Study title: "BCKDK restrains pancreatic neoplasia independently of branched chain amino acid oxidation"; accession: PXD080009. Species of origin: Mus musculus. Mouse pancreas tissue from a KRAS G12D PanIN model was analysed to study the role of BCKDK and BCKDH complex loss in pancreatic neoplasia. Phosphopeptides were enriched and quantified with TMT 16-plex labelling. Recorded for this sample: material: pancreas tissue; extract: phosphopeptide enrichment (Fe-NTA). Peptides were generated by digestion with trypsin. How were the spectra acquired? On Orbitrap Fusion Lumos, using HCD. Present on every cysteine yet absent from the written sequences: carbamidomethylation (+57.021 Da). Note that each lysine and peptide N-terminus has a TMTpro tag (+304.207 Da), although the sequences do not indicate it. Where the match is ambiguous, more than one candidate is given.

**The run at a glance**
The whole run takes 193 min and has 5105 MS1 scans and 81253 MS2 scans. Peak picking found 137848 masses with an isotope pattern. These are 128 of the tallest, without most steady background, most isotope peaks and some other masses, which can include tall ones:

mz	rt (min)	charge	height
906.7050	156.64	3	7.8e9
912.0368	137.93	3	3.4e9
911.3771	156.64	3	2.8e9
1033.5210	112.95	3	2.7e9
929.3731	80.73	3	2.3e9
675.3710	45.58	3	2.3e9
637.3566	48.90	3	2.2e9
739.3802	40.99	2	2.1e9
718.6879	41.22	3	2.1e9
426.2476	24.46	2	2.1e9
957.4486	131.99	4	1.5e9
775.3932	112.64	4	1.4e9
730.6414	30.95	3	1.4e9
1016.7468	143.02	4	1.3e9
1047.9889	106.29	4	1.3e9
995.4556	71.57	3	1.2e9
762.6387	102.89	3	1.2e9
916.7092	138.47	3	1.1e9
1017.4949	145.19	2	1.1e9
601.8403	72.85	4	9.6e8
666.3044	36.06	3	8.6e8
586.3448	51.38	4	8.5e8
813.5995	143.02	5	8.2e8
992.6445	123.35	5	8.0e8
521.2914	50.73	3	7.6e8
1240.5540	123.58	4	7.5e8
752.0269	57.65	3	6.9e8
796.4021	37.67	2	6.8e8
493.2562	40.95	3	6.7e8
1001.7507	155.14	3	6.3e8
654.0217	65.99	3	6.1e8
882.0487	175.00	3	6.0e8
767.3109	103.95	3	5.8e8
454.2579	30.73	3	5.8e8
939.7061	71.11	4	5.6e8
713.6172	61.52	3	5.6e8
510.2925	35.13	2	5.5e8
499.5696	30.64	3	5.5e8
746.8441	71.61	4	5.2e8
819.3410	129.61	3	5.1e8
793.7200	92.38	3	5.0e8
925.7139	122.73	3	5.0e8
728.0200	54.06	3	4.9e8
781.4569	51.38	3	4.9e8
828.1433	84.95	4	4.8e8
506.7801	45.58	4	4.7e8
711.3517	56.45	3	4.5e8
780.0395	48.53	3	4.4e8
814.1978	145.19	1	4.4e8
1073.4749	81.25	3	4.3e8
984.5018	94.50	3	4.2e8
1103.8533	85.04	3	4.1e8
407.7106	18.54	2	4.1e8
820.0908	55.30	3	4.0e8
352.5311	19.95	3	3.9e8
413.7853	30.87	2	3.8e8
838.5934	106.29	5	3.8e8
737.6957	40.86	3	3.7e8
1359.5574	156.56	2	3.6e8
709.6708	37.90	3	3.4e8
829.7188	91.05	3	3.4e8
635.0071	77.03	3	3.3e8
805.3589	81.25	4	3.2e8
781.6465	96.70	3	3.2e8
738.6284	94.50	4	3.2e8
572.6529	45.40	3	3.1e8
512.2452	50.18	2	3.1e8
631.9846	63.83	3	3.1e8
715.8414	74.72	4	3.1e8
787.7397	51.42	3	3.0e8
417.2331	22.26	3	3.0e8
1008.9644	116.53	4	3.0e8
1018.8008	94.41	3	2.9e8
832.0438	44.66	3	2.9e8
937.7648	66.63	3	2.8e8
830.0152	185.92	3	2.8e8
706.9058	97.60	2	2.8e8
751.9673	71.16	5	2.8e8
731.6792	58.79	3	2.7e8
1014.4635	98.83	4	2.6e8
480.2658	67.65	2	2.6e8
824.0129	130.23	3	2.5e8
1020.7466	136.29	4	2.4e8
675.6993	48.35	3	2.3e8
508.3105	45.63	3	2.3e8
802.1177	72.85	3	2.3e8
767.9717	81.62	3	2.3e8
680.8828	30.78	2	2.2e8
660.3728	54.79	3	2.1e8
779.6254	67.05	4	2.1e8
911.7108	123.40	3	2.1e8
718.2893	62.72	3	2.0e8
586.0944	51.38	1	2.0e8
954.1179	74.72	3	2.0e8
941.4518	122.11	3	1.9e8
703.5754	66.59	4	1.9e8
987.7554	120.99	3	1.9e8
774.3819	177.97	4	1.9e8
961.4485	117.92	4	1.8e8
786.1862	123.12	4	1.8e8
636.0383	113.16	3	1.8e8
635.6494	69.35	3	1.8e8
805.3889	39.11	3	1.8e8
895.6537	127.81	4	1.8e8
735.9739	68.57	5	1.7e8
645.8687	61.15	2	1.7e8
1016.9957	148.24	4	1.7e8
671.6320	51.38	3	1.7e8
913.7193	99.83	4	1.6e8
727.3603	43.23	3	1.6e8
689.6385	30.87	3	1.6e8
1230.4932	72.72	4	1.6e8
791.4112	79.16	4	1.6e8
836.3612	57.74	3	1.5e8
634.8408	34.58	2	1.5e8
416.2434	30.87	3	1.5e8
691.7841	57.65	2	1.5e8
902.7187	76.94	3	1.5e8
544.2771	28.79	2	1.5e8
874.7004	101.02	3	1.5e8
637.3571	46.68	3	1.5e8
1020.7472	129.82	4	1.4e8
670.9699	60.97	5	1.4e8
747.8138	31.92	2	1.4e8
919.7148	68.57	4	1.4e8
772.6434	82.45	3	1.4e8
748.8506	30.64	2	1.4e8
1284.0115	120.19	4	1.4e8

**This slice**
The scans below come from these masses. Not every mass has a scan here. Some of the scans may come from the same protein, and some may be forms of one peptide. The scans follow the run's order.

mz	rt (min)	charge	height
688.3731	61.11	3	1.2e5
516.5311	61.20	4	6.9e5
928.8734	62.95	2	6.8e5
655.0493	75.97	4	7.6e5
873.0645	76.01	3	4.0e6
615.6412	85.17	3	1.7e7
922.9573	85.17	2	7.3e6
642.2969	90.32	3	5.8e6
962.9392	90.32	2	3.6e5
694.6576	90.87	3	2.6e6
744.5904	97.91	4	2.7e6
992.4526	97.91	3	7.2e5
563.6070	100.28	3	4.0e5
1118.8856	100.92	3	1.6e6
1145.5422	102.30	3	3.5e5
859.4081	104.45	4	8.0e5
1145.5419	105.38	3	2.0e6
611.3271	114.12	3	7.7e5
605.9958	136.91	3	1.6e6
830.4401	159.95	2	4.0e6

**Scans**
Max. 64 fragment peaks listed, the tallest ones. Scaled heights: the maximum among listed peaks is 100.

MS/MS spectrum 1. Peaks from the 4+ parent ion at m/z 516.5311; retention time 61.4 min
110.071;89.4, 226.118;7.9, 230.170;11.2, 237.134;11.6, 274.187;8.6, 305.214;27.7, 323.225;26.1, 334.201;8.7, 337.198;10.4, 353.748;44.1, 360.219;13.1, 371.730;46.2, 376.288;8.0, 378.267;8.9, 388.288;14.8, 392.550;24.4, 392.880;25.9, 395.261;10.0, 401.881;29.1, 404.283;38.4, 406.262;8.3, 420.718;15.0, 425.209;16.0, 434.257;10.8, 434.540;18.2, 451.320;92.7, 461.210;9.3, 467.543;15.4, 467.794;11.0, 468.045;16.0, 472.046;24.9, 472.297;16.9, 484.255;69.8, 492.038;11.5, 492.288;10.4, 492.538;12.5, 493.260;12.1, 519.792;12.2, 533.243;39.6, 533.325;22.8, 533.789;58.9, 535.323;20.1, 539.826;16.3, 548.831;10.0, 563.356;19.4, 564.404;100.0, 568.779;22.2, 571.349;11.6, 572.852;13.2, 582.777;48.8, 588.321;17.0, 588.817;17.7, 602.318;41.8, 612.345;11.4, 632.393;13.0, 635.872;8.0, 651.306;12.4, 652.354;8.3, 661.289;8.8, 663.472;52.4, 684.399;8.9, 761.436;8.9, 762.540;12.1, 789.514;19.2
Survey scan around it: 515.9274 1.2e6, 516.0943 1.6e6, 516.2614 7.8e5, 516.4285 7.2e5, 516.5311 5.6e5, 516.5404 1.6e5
Rank 1: TPRT[Phospho]PRT[Phospho]PQLK
How sure: 99%
From: La-related protein 1 (Larp1, Q6ZQ58)
Ion assignments: 305.214 tag ion, 371.730 b4-98(2+), 378.267 a1, 395.261 y4(2+), 406.262 b1, 420.718 b4(2+), 451.320 y1, 492.038 precursor-98(4+), 492.288 precursor-98(4+) iso1, 492.538 precursor-98(4+) iso2, 563.356 y7-98(2+), 564.404 y2, 588.817 b7-98(2+), 612.345 y7(2+), 789.514 y4

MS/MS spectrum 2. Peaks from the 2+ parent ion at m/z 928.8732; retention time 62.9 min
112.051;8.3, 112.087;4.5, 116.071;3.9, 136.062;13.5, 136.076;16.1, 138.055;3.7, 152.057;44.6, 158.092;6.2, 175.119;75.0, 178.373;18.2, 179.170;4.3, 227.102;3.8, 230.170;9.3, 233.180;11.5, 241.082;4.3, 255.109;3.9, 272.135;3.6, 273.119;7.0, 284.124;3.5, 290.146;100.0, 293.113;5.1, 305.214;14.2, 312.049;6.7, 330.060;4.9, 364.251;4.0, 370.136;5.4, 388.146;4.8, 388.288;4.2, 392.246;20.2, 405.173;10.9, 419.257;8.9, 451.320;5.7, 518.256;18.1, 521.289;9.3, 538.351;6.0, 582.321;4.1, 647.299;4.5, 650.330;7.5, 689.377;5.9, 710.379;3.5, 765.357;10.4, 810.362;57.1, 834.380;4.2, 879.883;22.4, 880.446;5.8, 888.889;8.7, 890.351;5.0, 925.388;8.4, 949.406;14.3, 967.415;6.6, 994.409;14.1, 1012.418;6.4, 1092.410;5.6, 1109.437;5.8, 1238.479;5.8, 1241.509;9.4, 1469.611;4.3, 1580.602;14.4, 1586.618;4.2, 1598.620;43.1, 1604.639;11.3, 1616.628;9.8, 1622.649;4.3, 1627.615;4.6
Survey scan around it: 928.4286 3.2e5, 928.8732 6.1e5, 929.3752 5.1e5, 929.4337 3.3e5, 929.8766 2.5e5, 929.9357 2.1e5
Rank 1: SEEDS[Phospho]DYEIDDR
How sure: 99%
From: La-related protein 1 (Larp1, Q6ZQ58)
Ion assignments: 112.087 immonium R-17, 136.076 immonium Y, 158.092 y1-17, 175.119 y1, 272.135 y2-18, 273.119 y2-17, 290.146 y2, 293.113 int. YE, 305.214 tag ion, 364.251 a1, 388.146 y3-17, 392.246 b1, 405.173 y3, 518.256 y4, 521.289 b2, 647.299 y5, 650.330 b3, 765.357 b4, 810.362 y6, 834.380 b5-98, 879.883 precursor-98(2+), 925.388 y7, 949.406 b6-98, 994.409 y8-98, 1109.437 y9-98, 1238.479 y10-98, 1241.509 b8-98, 1469.611 b10-98

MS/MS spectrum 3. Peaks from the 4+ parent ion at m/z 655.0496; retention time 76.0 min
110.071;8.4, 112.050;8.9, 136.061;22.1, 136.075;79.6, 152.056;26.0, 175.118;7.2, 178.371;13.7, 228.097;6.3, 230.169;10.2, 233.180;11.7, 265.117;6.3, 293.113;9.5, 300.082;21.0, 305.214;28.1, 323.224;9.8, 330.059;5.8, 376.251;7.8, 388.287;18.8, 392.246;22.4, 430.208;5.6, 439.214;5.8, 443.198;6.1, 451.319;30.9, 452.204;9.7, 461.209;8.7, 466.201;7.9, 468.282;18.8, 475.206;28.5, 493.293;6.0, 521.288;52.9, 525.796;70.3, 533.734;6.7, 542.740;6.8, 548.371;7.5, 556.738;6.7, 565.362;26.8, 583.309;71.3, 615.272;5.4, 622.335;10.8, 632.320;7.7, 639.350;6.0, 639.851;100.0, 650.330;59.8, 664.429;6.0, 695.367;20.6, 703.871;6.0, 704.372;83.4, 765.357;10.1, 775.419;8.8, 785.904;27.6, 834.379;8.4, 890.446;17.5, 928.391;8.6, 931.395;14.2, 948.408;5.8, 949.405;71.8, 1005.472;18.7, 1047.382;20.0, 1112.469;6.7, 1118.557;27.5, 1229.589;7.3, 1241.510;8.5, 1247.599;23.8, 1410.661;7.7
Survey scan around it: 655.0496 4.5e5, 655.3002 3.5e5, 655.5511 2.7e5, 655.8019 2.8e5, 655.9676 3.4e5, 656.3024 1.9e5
Against scan 2, this peptide measures about 760.44 Da heavier. Recurring here: scan 2's b1, b2, b3 and b4.
Rank 1: SEEDS[Phospho]DYEIDDRDVNK
How sure: 99%
From: La-related protein 1 (Larp1, Q6ZQ58)
Ion assignments: 136.075 immonium Y, 265.117 int. YE-28, 293.113 int. YE, 305.214 tag ion, 392.246 b1, 451.319 y1, 468.282 y5(2+), 493.293 a2, 521.288 b2, 525.796 y6(2+), 565.362 y2, 583.309 y7(2+), 622.335 a3, 632.320 b3-18, 639.851 y8(2+), 650.330 b3, 664.429 y3, 695.367 y9-18(2+), 704.372 y9(2+), 765.357 b4, 785.904 y10(2+), 834.379 b5-98, 928.391 b13-98(2+), 949.405 b6-98, 1047.382 b6, 1112.469 b7-98, 1241.510 b8-98

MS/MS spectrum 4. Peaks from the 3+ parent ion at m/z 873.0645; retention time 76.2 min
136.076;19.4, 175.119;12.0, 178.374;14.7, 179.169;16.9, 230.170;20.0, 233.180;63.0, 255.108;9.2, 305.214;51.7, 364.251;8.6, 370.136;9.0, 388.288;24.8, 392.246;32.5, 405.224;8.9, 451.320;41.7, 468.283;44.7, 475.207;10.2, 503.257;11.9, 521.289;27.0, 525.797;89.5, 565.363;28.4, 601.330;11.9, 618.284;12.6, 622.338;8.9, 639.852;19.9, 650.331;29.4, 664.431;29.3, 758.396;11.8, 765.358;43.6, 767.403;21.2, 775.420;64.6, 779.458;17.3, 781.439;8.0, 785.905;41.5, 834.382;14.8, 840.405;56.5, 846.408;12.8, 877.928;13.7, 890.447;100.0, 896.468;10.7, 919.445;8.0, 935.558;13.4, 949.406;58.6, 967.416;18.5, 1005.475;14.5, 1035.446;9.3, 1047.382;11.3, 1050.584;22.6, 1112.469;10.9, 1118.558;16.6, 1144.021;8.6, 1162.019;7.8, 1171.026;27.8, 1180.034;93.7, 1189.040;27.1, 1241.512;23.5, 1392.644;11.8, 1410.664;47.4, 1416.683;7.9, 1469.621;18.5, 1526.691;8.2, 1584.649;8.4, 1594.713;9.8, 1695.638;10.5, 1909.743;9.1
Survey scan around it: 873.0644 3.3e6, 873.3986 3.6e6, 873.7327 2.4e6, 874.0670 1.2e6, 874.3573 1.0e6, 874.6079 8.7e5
The same neutral mass as scan 3, in a different charge state and at about the same time. Shared peaks include scan 3's b6, y1, y2, y3, y5(2+), y6(2+), y8(2+) and y10(2+).
Rank 1: SEEDS[Phospho]DYEIDDRDVNK
How sure: 99%
From: La-related protein 1 (Larp1, Q6ZQ58)
Ion assignments: 136.076 immonium Y, 305.214 tag ion, 364.251 a1, 392.246 b1, 451.320 y1, 468.283 y5(2+), 521.289 b2, 525.797 y6(2+), 565.363 y2, 622.338 a3, 639.852 y8(2+), 650.331 b3, 664.431 y3, 765.358 b4, 779.458 y4, 785.905 y10(2+), 834.382 b5-98, 840.405 precursor-98(3+), 877.928 y12-98(2+), 935.558 y5, 949.406 b6-98, 1047.382 b6, 1050.584 y6, 1112.469 b7-98, 1241.512 b8-98, 1469.621 b10-98, 1584.649 b11-98

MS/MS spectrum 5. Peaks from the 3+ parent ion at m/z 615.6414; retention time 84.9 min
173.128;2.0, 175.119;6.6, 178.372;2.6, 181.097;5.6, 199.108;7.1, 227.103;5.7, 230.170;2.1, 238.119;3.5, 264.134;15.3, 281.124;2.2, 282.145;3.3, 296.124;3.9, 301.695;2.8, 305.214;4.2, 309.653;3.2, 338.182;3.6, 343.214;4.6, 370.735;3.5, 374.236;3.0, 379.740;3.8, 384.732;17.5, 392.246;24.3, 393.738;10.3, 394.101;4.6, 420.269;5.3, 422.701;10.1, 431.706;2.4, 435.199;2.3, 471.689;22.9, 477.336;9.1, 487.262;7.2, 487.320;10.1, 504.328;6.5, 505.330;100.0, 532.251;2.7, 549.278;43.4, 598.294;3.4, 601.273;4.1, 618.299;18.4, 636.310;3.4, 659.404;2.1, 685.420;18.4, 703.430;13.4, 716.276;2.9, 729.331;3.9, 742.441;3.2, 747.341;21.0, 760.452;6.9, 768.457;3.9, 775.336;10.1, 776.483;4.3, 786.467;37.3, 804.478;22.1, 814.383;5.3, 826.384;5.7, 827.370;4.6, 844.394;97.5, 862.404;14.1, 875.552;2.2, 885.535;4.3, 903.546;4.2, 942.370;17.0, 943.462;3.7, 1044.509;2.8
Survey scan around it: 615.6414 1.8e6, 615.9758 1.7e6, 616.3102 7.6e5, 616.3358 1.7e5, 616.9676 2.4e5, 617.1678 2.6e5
Rank 1: SLPTTVPES[Phospho]PNYR
How sure: 99%
From: La-related protein 1 (Larp1, Q6ZQ58)
Ion assignments: 175.119 y1, 181.097 int. PT-18, 199.108 int. PT, 227.103 int. PE, 305.214 tag ion, 309.653 y5-98(2+), 338.182 y2, 392.246 b1, 394.101 int. PES[Phospho], 422.701 y7-98(2+), 435.199 y3-17, 471.689 y7(2+), 477.336 a2, 487.320 b2-18, 505.330 b2, 532.251 y4-17, 549.278 y4, 618.299 y5-98, 685.420 b4-18, 703.430 b4, 716.276 y5, 747.341 y6-98, 776.483 a5, 786.467 b5-18, 804.478 b5, 844.394 y7-98, 875.552 a6, 885.535 b6-18, 903.546 b6, 942.370 y7, 943.462 y8-98, 1044.509 y9-98

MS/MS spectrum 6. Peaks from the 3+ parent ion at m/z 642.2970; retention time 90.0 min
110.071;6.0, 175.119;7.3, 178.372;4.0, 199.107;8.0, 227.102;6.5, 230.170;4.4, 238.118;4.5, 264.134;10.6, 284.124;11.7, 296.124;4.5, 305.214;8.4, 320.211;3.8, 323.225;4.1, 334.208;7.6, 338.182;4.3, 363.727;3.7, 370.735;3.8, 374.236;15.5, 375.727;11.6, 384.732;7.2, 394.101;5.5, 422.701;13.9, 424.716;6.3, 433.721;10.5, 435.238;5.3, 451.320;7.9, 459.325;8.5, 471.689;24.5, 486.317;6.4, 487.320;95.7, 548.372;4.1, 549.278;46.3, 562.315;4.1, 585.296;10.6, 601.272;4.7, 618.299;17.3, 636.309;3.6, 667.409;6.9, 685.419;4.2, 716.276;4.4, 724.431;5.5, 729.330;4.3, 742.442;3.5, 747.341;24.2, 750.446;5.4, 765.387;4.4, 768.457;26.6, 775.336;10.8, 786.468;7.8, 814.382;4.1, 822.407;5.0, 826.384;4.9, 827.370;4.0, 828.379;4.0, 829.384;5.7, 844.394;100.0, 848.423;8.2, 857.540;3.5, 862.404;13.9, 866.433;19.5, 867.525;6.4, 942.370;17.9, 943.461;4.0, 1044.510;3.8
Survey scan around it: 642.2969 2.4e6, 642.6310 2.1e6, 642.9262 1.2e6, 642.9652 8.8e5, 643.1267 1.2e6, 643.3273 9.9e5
Against scan 5, the neutral mass is about 79.97 Da heavier. Recurring here: scan 5's y1, y2, y4, y5, y7 and y7(2+). Shifted by that mass: that scan's b2 to 585.296.
Rank 1: S[Phospho]LPTTVPES[Phospho]PNYR
How sure: 99%
From: La-related protein 1 (Larp1, Q6ZQ58)
Ion assignments: 175.119 y1, 199.107 int. PT, 227.102 int. PE, 305.214 tag ion, 338.182 y2, 394.101 int. PES[Phospho], 422.701 y7-98(2+), 471.689 y7(2+), 487.320 b2-98, 549.278 y4, 585.296 b2, 618.299 y5-98, 685.419 b4-98, 716.276 y5, 747.341 y6-98, 765.387 b4-18, 786.468 b5-98, 844.394 y7-98, 866.433 b5-18, 942.370 y7, 943.461 y8-98, 1044.510 y9-98

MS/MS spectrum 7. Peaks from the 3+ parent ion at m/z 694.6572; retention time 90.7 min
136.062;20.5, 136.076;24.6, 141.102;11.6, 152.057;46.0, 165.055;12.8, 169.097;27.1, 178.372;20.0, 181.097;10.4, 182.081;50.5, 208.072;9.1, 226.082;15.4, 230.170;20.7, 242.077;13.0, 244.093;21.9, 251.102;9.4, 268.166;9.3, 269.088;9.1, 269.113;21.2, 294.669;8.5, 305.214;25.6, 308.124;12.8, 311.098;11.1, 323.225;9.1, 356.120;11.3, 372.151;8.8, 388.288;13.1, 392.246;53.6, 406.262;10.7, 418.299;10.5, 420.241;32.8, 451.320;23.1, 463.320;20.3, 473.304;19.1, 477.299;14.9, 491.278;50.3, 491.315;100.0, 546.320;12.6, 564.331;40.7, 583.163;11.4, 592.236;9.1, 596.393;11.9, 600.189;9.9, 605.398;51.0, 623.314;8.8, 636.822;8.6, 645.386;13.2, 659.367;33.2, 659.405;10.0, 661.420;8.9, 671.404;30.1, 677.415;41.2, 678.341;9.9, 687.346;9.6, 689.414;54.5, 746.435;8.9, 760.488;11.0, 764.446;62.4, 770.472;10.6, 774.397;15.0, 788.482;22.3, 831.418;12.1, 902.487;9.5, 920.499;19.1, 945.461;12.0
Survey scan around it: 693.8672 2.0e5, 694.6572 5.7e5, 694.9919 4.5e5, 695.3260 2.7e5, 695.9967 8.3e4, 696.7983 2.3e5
Rank 1: TASISSS[Phospho]PSEGTPAVGSY
How sure: 60%
Other contenders: TASISS[Phospho]SPSEGTPAVGSY (prob. 20%); TASISSSPSEGT[Phospho]PAVGSY (prob. 5%)
From: La-related protein 1 (Larp1, Q6ZQ58)
Ion assignments (top candidate): 136.076 immonium Y, 182.081 y1, 251.102 y2-18, 268.166 int. PAV, 269.113 y2, 305.214 tag ion, 308.124 y3-18, 406.262 b1, 477.299 b2, 546.320 b3-18, 564.331 b3, 659.405 b4-18, 677.415 b4, 746.435 b5-18, 764.446 b5, 920.499 b7-98

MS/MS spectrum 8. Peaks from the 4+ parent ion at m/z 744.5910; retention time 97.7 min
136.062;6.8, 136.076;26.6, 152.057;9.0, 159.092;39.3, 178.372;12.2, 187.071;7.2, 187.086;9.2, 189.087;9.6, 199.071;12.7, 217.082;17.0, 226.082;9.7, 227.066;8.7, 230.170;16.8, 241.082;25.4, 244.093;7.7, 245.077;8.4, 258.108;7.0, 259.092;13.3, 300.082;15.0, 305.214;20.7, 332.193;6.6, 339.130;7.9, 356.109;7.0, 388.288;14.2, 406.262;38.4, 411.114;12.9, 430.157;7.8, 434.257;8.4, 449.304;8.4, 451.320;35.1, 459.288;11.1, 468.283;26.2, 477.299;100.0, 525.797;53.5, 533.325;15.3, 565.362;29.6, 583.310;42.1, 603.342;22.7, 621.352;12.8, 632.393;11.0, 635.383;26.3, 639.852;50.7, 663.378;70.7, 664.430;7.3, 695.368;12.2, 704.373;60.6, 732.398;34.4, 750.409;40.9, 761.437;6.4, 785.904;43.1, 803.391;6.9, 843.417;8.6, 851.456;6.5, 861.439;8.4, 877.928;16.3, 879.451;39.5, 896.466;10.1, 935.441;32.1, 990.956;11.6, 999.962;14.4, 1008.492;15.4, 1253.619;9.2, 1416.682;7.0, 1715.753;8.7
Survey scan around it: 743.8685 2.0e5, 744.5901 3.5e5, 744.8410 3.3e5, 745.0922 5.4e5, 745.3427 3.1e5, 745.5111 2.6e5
Against scan 4, the neutral mass is about 358.16 Da heavier. The peaks in common include that scan's y1, y2, y3, y5(2+), y6(2+), y8(2+) and y10(2+). Shifted by that mass: that scan's b1 to 750.409 (b4 here), b2 to 879.451 (b5 here), b3 to 1008.492 (b6 here).
Rank 1: TAWSEEDS[Phospho]DYEIDDRDVNK
How sure: 99%
From: La-related protein 1 (Larp1, Q6ZQ58)
Ion assignments: 136.076 immonium Y, 159.092 immonium W, 189.087 int. SE-28, 199.071 int. SE-18, 217.082 int. SE, 227.066 int. ED-18, 241.082 int. EE-18, 245.077 int. ED, 259.092 int. EE, 305.214 tag ion, 406.262 b1, 449.304 a2, 451.320 y1, 459.288 b2-18, 468.283 y5(2+), 477.299 b2, 525.797 y6(2+), 565.362 y2, 583.310 y7(2+), 635.383 a3, 639.852 y8(2+), 663.378 b3, 664.430 y3, 695.368 y9-18(2+), 704.373 y9(2+), 732.398 b4-18, 750.409 b4, 785.904 y10(2+), 843.417 y11(2+), 851.456 a5, 861.439 b5-18, 877.928 y12-98(2+), 879.451 b5, 935.441 y13-98(2+), 999.962 y14-98(2+), 1008.492 b6

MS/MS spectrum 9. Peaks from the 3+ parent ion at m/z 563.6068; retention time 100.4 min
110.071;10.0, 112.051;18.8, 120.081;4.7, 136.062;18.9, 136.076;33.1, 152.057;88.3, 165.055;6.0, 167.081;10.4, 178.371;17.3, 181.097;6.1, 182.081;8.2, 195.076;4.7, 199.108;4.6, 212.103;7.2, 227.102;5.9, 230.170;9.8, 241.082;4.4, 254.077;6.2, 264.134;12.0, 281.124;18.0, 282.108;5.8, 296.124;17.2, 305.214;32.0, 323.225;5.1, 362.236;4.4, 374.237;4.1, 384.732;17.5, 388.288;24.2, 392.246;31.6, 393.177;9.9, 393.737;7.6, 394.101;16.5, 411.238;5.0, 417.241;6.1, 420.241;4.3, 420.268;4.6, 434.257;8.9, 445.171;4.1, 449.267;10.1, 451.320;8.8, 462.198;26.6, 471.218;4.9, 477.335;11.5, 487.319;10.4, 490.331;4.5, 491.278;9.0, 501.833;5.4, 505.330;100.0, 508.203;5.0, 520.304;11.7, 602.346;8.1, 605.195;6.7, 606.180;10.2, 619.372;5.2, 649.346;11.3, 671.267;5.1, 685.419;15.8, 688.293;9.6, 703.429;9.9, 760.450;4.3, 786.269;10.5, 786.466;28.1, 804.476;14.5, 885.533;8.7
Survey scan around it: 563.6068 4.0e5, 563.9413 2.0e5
Compared with scan 5, this peptide measures about 156.10 Da lighter. Recurring here: scan 5's b1, b2, b4 and b5. Shifted by that mass: scan 5's y2 to 182.081 (y1 here), y4 to 393.177 (y3 here), y7 to 786.269 (y6 here).
Rank 1: SLPTTVPES[Phospho]PNY
How sure: 99%
From: La-related protein 1 (Larp1, Q6ZQ58)
Ion assignments: 136.076 immonium Y, 181.097 int. PT-18, 182.081 y1, 199.108 int. PT, 212.103 int. PN, 227.102 int. PE, 296.124 y2, 305.214 tag ion, 392.246 b1, 393.177 y3, 394.101 int. PES[Phospho], 462.198 y4-98, 477.335 a2, 487.319 b2-18, 505.330 b2, 605.195 int. PES[Phospho]PN, 685.419 b4-18, 688.293 y6-98, 703.429 b4, 786.269 y6, 786.466 b5-18, 804.476 b5, 885.533 b6-18

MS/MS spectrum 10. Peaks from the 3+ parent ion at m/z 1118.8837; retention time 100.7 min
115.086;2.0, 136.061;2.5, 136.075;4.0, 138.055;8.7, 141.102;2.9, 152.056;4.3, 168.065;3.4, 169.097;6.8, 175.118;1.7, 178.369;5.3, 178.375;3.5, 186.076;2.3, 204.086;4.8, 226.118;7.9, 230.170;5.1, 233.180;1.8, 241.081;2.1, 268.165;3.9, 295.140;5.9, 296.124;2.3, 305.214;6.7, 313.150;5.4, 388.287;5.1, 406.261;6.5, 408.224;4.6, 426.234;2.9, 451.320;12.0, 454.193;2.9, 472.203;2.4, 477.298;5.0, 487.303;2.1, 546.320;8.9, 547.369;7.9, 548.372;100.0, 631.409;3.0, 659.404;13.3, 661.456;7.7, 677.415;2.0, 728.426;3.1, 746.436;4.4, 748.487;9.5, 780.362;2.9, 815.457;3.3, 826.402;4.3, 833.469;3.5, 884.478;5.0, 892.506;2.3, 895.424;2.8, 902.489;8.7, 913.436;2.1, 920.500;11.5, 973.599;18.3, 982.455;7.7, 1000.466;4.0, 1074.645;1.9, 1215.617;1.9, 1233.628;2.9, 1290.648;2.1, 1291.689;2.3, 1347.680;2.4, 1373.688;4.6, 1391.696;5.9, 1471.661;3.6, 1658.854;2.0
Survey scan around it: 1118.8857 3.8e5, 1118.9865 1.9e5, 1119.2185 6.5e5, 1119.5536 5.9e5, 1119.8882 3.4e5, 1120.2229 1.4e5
Rank 1: TAS[Phospho]ISSSPSEGTPAVGSYGCTPQSLPK
How sure: 80%
Other contenders: TASIS[Phospho]SSPSEGTPAVGSYGCTPQSLPK (prob. 15%)
From: La-related protein 1 (Larp1, Q6ZQ58)
Ion assignments (top candidate): 136.075 immonium Y, 141.102 int. PA-28, 169.097 int. PA, 226.118 int. PQ, 268.165 int. PAV, 295.140 int. PQS-18, 305.214 tag ion, 313.150 int. PQS, 406.261 b1, 426.234 int. PQSL, 451.320 y1, 472.203 int. PSEGT, 477.298 b2, 487.303 y6(2+), 546.320 b3-98, 548.372 y2, 659.404 b4-98, 661.456 y3, 746.436 b5-98, 748.487 y4, 826.402 b5-18, 833.469 b6-98, 913.436 b6-18, 920.500 b7-98, 973.599 y6, 1000.466 b7-18, 1074.645 y7, 1233.628 b10-98, 1290.648 b11-98, 1291.689 y9, 1391.696 b12-98, 1471.661 b12-18, 1658.854 b15-98

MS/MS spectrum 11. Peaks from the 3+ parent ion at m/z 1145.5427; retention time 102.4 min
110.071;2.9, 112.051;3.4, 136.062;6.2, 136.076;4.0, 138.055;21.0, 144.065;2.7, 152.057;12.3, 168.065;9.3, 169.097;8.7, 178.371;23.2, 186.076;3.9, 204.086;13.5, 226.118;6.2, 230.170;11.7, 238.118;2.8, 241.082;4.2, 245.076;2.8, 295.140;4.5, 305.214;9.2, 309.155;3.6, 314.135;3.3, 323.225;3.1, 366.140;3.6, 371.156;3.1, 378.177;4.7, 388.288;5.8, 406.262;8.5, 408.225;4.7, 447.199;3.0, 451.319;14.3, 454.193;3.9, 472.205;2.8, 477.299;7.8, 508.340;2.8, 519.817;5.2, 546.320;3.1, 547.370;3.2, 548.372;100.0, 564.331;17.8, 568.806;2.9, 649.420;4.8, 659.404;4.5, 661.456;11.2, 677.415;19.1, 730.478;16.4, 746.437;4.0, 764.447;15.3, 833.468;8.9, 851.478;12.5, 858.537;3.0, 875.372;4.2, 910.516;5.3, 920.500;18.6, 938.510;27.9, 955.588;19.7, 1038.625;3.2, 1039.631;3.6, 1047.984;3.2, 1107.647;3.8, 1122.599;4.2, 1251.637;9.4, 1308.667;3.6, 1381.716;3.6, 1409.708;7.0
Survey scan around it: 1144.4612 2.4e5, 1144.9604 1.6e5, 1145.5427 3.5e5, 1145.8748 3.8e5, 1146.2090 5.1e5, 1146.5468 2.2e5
Rank 1: TASISSSPSEGTPAVGSYGCT[Phospho]PQS[Phospho]LPK
How sure: 75%
Other contenders: TASISSSPSEGTPAVGS[Phospho]YGCTPQS[Phospho]LPK (prob. 15%); TASISSSPSEGTPAVGSY[Phospho]GCTPQS[Phospho]LPK (prob. 5%)
From: La-related protein 1 (Larp1, Q6ZQ58)
Ion assignments (top candidate): 136.076 immonium Y, 169.097 int. PA, 226.118 int. PQ, 305.214 tag ion, 314.135 int. PSE, 371.156 int. PSEG, 406.262 b1, 451.319 y1, 472.205 int. PSEGT, 477.299 b2, 546.320 b3-18, 548.372 y2, 564.331 b3, 568.806 y7-98(2+), 649.420 a4, 659.404 b4-18, 661.456 y3, 677.415 b4, 730.478 y4-98, 746.437 b5-18, 764.447 b5, 833.468 b6-18, 851.478 b6, 858.537 y5-98, 910.516 a7, 920.500 b7-18, 938.510 b7, 955.588 y6-98, 1122.599 b9, 1251.637 b10, 1308.667 b11, 1381.716 a12, 1409.708 b12

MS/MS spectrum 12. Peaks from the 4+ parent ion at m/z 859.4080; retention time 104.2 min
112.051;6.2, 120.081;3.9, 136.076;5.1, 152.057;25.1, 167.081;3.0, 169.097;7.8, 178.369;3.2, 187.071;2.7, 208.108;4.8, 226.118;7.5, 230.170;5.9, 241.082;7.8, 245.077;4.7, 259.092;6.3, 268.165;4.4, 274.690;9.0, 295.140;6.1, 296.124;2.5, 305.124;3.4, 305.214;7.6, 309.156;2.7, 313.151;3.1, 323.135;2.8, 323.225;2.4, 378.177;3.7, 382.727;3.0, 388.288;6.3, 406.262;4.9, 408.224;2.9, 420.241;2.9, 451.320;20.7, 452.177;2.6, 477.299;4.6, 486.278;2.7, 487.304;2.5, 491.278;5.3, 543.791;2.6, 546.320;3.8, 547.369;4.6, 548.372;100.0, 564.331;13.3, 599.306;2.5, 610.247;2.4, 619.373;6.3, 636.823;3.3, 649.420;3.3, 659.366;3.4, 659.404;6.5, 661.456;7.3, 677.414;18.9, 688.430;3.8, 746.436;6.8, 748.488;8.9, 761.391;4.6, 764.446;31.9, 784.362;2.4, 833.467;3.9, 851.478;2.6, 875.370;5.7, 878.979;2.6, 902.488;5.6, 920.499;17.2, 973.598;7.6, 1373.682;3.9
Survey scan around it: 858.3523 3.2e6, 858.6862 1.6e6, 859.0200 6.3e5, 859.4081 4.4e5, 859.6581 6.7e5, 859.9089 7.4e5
Rank 1: TASISSS[Phospho]PSEGT[Phospho]PAVGSYGCTPQSLPK
How sure: 35%
Other contenders: TASISSS[Phospho]PSEGTPAVGSYGCT[Phospho]PQSLPK (prob. 15%); TASISSS[Phospho]PSEGTPAVGS[Phospho]YGCTPQSLPK (prob. 10%); TASISSS[Phospho]PS[Phospho]EGTPAVGSYGCTPQSLPK (prob. 10%)
From: La-related protein 1 (Larp1, Q6ZQ58), if the peptide is right
Ion assignments (top candidate): 136.076 immonium Y, 169.097 int. PA, 187.071 int. EG, 226.118 int. PQ, 268.165 int. PAV, 274.690 y2(2+), 295.140 int. PQS-18, 305.214 tag ion, 313.151 int. PQS, 406.262 b1, 451.320 y1, 477.299 b2, 487.304 y6(2+), 546.320 b3-18, 548.372 y2, 564.331 b3, 649.420 a4, 659.404 b4-18, 661.456 y3, 677.414 b4, 746.436 b5-18, 748.488 y4, 764.446 b5, 833.467 b6-18, 851.478 b6, 920.499 b7-98, 973.598 y6

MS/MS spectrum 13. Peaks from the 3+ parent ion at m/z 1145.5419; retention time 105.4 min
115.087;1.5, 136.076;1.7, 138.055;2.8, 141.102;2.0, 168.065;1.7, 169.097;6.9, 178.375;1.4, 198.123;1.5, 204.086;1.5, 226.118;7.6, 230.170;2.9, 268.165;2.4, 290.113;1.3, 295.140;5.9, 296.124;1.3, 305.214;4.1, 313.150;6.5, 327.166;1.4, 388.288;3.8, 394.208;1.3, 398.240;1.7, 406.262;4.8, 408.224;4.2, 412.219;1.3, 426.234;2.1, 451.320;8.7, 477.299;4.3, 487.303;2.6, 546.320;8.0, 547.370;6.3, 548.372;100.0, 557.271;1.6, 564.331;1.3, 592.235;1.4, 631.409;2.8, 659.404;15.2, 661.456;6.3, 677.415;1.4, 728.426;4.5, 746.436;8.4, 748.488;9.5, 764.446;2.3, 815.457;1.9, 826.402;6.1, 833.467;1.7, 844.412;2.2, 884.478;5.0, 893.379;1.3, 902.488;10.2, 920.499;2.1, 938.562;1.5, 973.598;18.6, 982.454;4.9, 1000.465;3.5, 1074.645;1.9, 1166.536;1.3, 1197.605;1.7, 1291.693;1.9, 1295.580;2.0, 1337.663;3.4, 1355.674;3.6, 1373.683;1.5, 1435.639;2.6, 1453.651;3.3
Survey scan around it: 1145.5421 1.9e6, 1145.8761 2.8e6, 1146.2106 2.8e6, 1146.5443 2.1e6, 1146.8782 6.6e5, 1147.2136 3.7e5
Rank 1: TASIS[Phospho]SSPSEGT[Phospho]PAVGSYGCTPQSLPK
How sure: 20%
Other contenders: TASISSS[Phospho]PSEGT[Phospho]PAVGSYGCTPQSLPK (prob. 20%); TASIS[Phospho]SSPSEGTPAVGS[Phospho]YGCTPQSLPK (prob. 10%); TASISS[Phospho]SPSEGT[Phospho]PAVGSYGCTPQSLPK (prob. 10%)
From: La-related protein 1 (Larp1, Q6ZQ58), if the peptide is right
Ion assignments (top candidate): 136.076 immonium Y, 141.102 int. PA-28, 169.097 int. PA, 198.123 int. PQ-28, 226.118 int. PQ, 268.165 int. PAV, 295.140 int. PQS-18, 305.214 tag ion, 313.150 int. PQS, 327.166 int. TPQ, 406.262 b1, 412.219 int. PAVGS, 426.234 int. PQSL, 451.320 y1, 477.299 b2, 487.303 y6(2+), 546.320 b3-18, 548.372 y2, 564.331 b3, 659.404 b4-18, 661.456 y3, 677.415 b4, 746.436 b5-98, 748.488 y4, 826.402 b5-18, 833.467 b6-98, 844.412 b5, 920.499 b7-98, 973.598 y6, 1000.465 b7-18, 1074.645 y7, 1291.693 y9

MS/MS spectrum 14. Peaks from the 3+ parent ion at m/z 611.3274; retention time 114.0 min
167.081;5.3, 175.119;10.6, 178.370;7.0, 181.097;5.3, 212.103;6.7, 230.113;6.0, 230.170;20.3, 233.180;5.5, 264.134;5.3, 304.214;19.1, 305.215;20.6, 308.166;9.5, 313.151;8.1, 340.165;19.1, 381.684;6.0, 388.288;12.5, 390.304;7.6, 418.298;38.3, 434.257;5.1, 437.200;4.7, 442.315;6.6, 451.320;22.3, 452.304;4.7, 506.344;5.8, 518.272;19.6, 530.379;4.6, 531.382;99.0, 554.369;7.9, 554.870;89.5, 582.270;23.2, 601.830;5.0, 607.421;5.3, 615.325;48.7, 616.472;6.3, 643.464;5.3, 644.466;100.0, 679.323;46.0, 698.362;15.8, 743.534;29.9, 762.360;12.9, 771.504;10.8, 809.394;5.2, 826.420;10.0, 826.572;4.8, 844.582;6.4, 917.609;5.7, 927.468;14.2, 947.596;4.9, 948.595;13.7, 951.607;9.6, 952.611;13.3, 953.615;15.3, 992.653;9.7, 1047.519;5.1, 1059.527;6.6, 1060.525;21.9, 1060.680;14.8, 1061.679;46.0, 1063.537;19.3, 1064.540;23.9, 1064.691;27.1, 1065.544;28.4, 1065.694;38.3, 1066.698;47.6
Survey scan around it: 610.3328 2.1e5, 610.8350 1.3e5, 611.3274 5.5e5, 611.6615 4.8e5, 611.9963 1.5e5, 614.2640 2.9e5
Rank 1: ILIVTQT[Phospho]PPYM[Oxidation]R
How sure: 99%
From: La-related protein 1 (Larp1, Q6ZQ58)
Ion assignments: 175.119 y1, 305.215 tag ion, 308.166 y5-64(2+), 340.165 y5(2+), 381.684 y6-98(2+), 390.304 a1, 418.298 b1, 518.272 y4-64, 531.382 b2, 582.270 y4, 615.325 y5-64, 616.472 a3, 644.466 b3, 679.323 y5, 743.534 b4, 762.360 y6-98, 826.572 b5-18, 844.582 b5

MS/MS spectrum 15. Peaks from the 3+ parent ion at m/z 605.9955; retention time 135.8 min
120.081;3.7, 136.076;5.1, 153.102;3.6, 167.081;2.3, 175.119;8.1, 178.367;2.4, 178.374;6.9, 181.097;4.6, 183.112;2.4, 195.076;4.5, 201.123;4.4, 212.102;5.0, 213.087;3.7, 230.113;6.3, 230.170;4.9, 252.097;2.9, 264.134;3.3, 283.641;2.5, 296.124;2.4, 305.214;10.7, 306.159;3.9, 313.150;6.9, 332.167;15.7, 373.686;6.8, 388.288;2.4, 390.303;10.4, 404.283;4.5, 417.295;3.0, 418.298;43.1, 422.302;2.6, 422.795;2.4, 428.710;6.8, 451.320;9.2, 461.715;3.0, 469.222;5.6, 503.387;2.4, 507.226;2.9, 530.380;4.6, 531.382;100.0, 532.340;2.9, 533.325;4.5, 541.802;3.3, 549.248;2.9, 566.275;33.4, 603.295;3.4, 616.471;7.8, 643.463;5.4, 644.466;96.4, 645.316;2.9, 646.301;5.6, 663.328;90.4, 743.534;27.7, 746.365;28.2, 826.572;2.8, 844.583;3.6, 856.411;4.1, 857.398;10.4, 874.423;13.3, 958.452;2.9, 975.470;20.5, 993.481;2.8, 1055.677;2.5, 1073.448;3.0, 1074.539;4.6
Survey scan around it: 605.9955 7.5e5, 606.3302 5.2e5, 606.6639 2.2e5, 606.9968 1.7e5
Against scan 14, the neutral mass is about 16.00 Da lighter. The peaks in common include that scan's b1, b2, b3, b4, b5 and y1. Moved by the same mass, divided by the ion's charge: scan 14's y4 to 566.275, y5 to 663.328, y5(2+) to 332.167.
Rank 1: ILIVTQT[Phospho]PPYMR
How sure: 99%
From: La-related protein 1 (Larp1, Q6ZQ58)
Ion assignments: 136.076 immonium Y, 175.119 y1, 183.112 int. VT-18, 201.123 int. VT, 212.102 int. TQ-18, 230.113 int. TQ, 283.641 y4(2+), 305.214 tag ion, 306.159 y2, 332.167 y5(2+), 373.686 y6-98(2+), 390.303 a1, 418.298 b1, 469.222 y3, 503.387 a2, 531.382 b2, 549.248 y4-17, 566.275 y4, 616.471 a3, 644.466 b3, 646.301 y5-17, 663.328 y5, 743.534 b4, 746.365 y6-98, 826.572 b5-18, 844.583 b5, 874.423 y7-98, 975.470 y8-98, 1055.677 b7-98, 1073.448 y8, 1074.539 y9-98

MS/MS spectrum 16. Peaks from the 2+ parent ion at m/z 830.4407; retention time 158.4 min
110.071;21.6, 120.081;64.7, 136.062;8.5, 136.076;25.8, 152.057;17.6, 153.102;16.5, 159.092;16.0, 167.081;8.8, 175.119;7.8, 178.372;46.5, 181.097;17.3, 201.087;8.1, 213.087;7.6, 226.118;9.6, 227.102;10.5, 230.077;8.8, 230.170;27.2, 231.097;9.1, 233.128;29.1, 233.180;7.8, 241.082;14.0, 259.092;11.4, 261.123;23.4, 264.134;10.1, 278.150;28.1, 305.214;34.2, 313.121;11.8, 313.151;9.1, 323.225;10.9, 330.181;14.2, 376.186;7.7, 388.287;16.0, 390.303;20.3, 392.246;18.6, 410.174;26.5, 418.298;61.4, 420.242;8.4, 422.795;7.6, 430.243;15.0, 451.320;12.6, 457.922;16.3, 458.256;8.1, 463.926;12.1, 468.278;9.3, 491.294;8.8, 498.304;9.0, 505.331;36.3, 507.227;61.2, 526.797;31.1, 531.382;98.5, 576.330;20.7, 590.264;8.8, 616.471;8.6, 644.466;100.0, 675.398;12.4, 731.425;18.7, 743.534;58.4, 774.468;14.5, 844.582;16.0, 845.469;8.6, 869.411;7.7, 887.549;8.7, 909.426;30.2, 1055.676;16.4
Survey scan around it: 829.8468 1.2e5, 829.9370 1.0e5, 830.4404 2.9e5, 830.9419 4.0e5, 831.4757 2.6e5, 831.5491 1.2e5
Against scan 15, this peptide measures about 156.10 Da lighter. Shared peaks include scan 15's b1, b2, b3, b4 and b5. Shifted by that mass: that scan's y3 to 313.121 (y2 here), y4 to 410.174 (y3 here), y5 to 507.227 (y4 here).
Rank 1: ILIVTQT[Phospho]PPYM
How sure: 99%
From: La-related protein 1 (Larp1, Q6ZQ58)
Ion assignments: 136.076 immonium Y, 305.214 tag ion, 313.121 y2, 390.303 a1, 410.174 y3, 418.298 b1, 507.227 y4, 531.382 b2, 590.264 y5-98, 616.471 a3, 644.466 b3, 743.534 b4, 844.582 b5, 1055.676 b7-98

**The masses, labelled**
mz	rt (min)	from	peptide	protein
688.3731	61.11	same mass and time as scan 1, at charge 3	TPRT[Phospho]PRT[Phospho]PQLK	Larp1
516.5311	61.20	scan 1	TPRT[Phospho]PRT[Phospho]PQLK	Larp1
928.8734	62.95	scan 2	SEEDS[Phospho]DYEIDDR	Larp1
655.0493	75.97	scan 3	SEEDS[Phospho]DYEIDDRDVNK	Larp1
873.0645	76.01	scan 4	SEEDS[Phospho]DYEIDDRDVNK	Larp1
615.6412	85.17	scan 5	SLPTTVPES[Phospho]PNYR	Larp1
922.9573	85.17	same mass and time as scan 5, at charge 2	SLPTTVPES[Phospho]PNYR	Larp1
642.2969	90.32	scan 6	S[Phospho]LPTTVPES[Phospho]PNYR	Larp1
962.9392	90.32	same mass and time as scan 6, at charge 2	S[Phospho]LPTTVPES[Phospho]PNYR	Larp1
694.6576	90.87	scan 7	TASISSS[Phospho]PSEGTPAVGSY (site uncertain)	Larp1
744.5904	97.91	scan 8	TAWSEEDS[Phospho]DYEIDDRDVNK	Larp1
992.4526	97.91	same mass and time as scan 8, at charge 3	TAWSEEDS[Phospho]DYEIDDRDVNK	Larp1
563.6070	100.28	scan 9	SLPTTVPES[Phospho]PNY	Larp1
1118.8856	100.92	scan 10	TAS[Phospho]ISSSPSEGTPAVGSYGCTPQSLPK (site uncertain)	Larp1
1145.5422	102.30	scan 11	TASISSSPSEGTPAVGSYGCT[Phospho]PQS[Phospho]LPK (site uncertain)	Larp1
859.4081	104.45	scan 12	TASISSS[Phospho]PSEGT[Phospho]PAVGSYGCTPQSLPK (only a guess)	Larp1, if the peptide is right
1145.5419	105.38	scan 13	TASIS[Phospho]SSPSEGT[Phospho]PAVGSYGCTPQSLPK (only a guess)	Larp1, if the peptide is right
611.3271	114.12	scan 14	ILIVTQT[Phospho]PPYM[Oxidation]R	Larp1
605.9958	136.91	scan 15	ILIVTQT[Phospho]PPYMR	Larp1
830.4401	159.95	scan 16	ILIVTQT[Phospho]PPYM	Larp1

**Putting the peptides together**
- Scans 1, 2, 3, 4, 5, 6, 7, 8, 9, 10, 11, 14, 15 and 16: 10 peptides of La-related protein 1 (Larp1, Q6ZQ58). These scans cover residues 601-631, 743-755, 759-769 and 822-848 of its 1072 residues. Scans 12 and 13 may belong here too.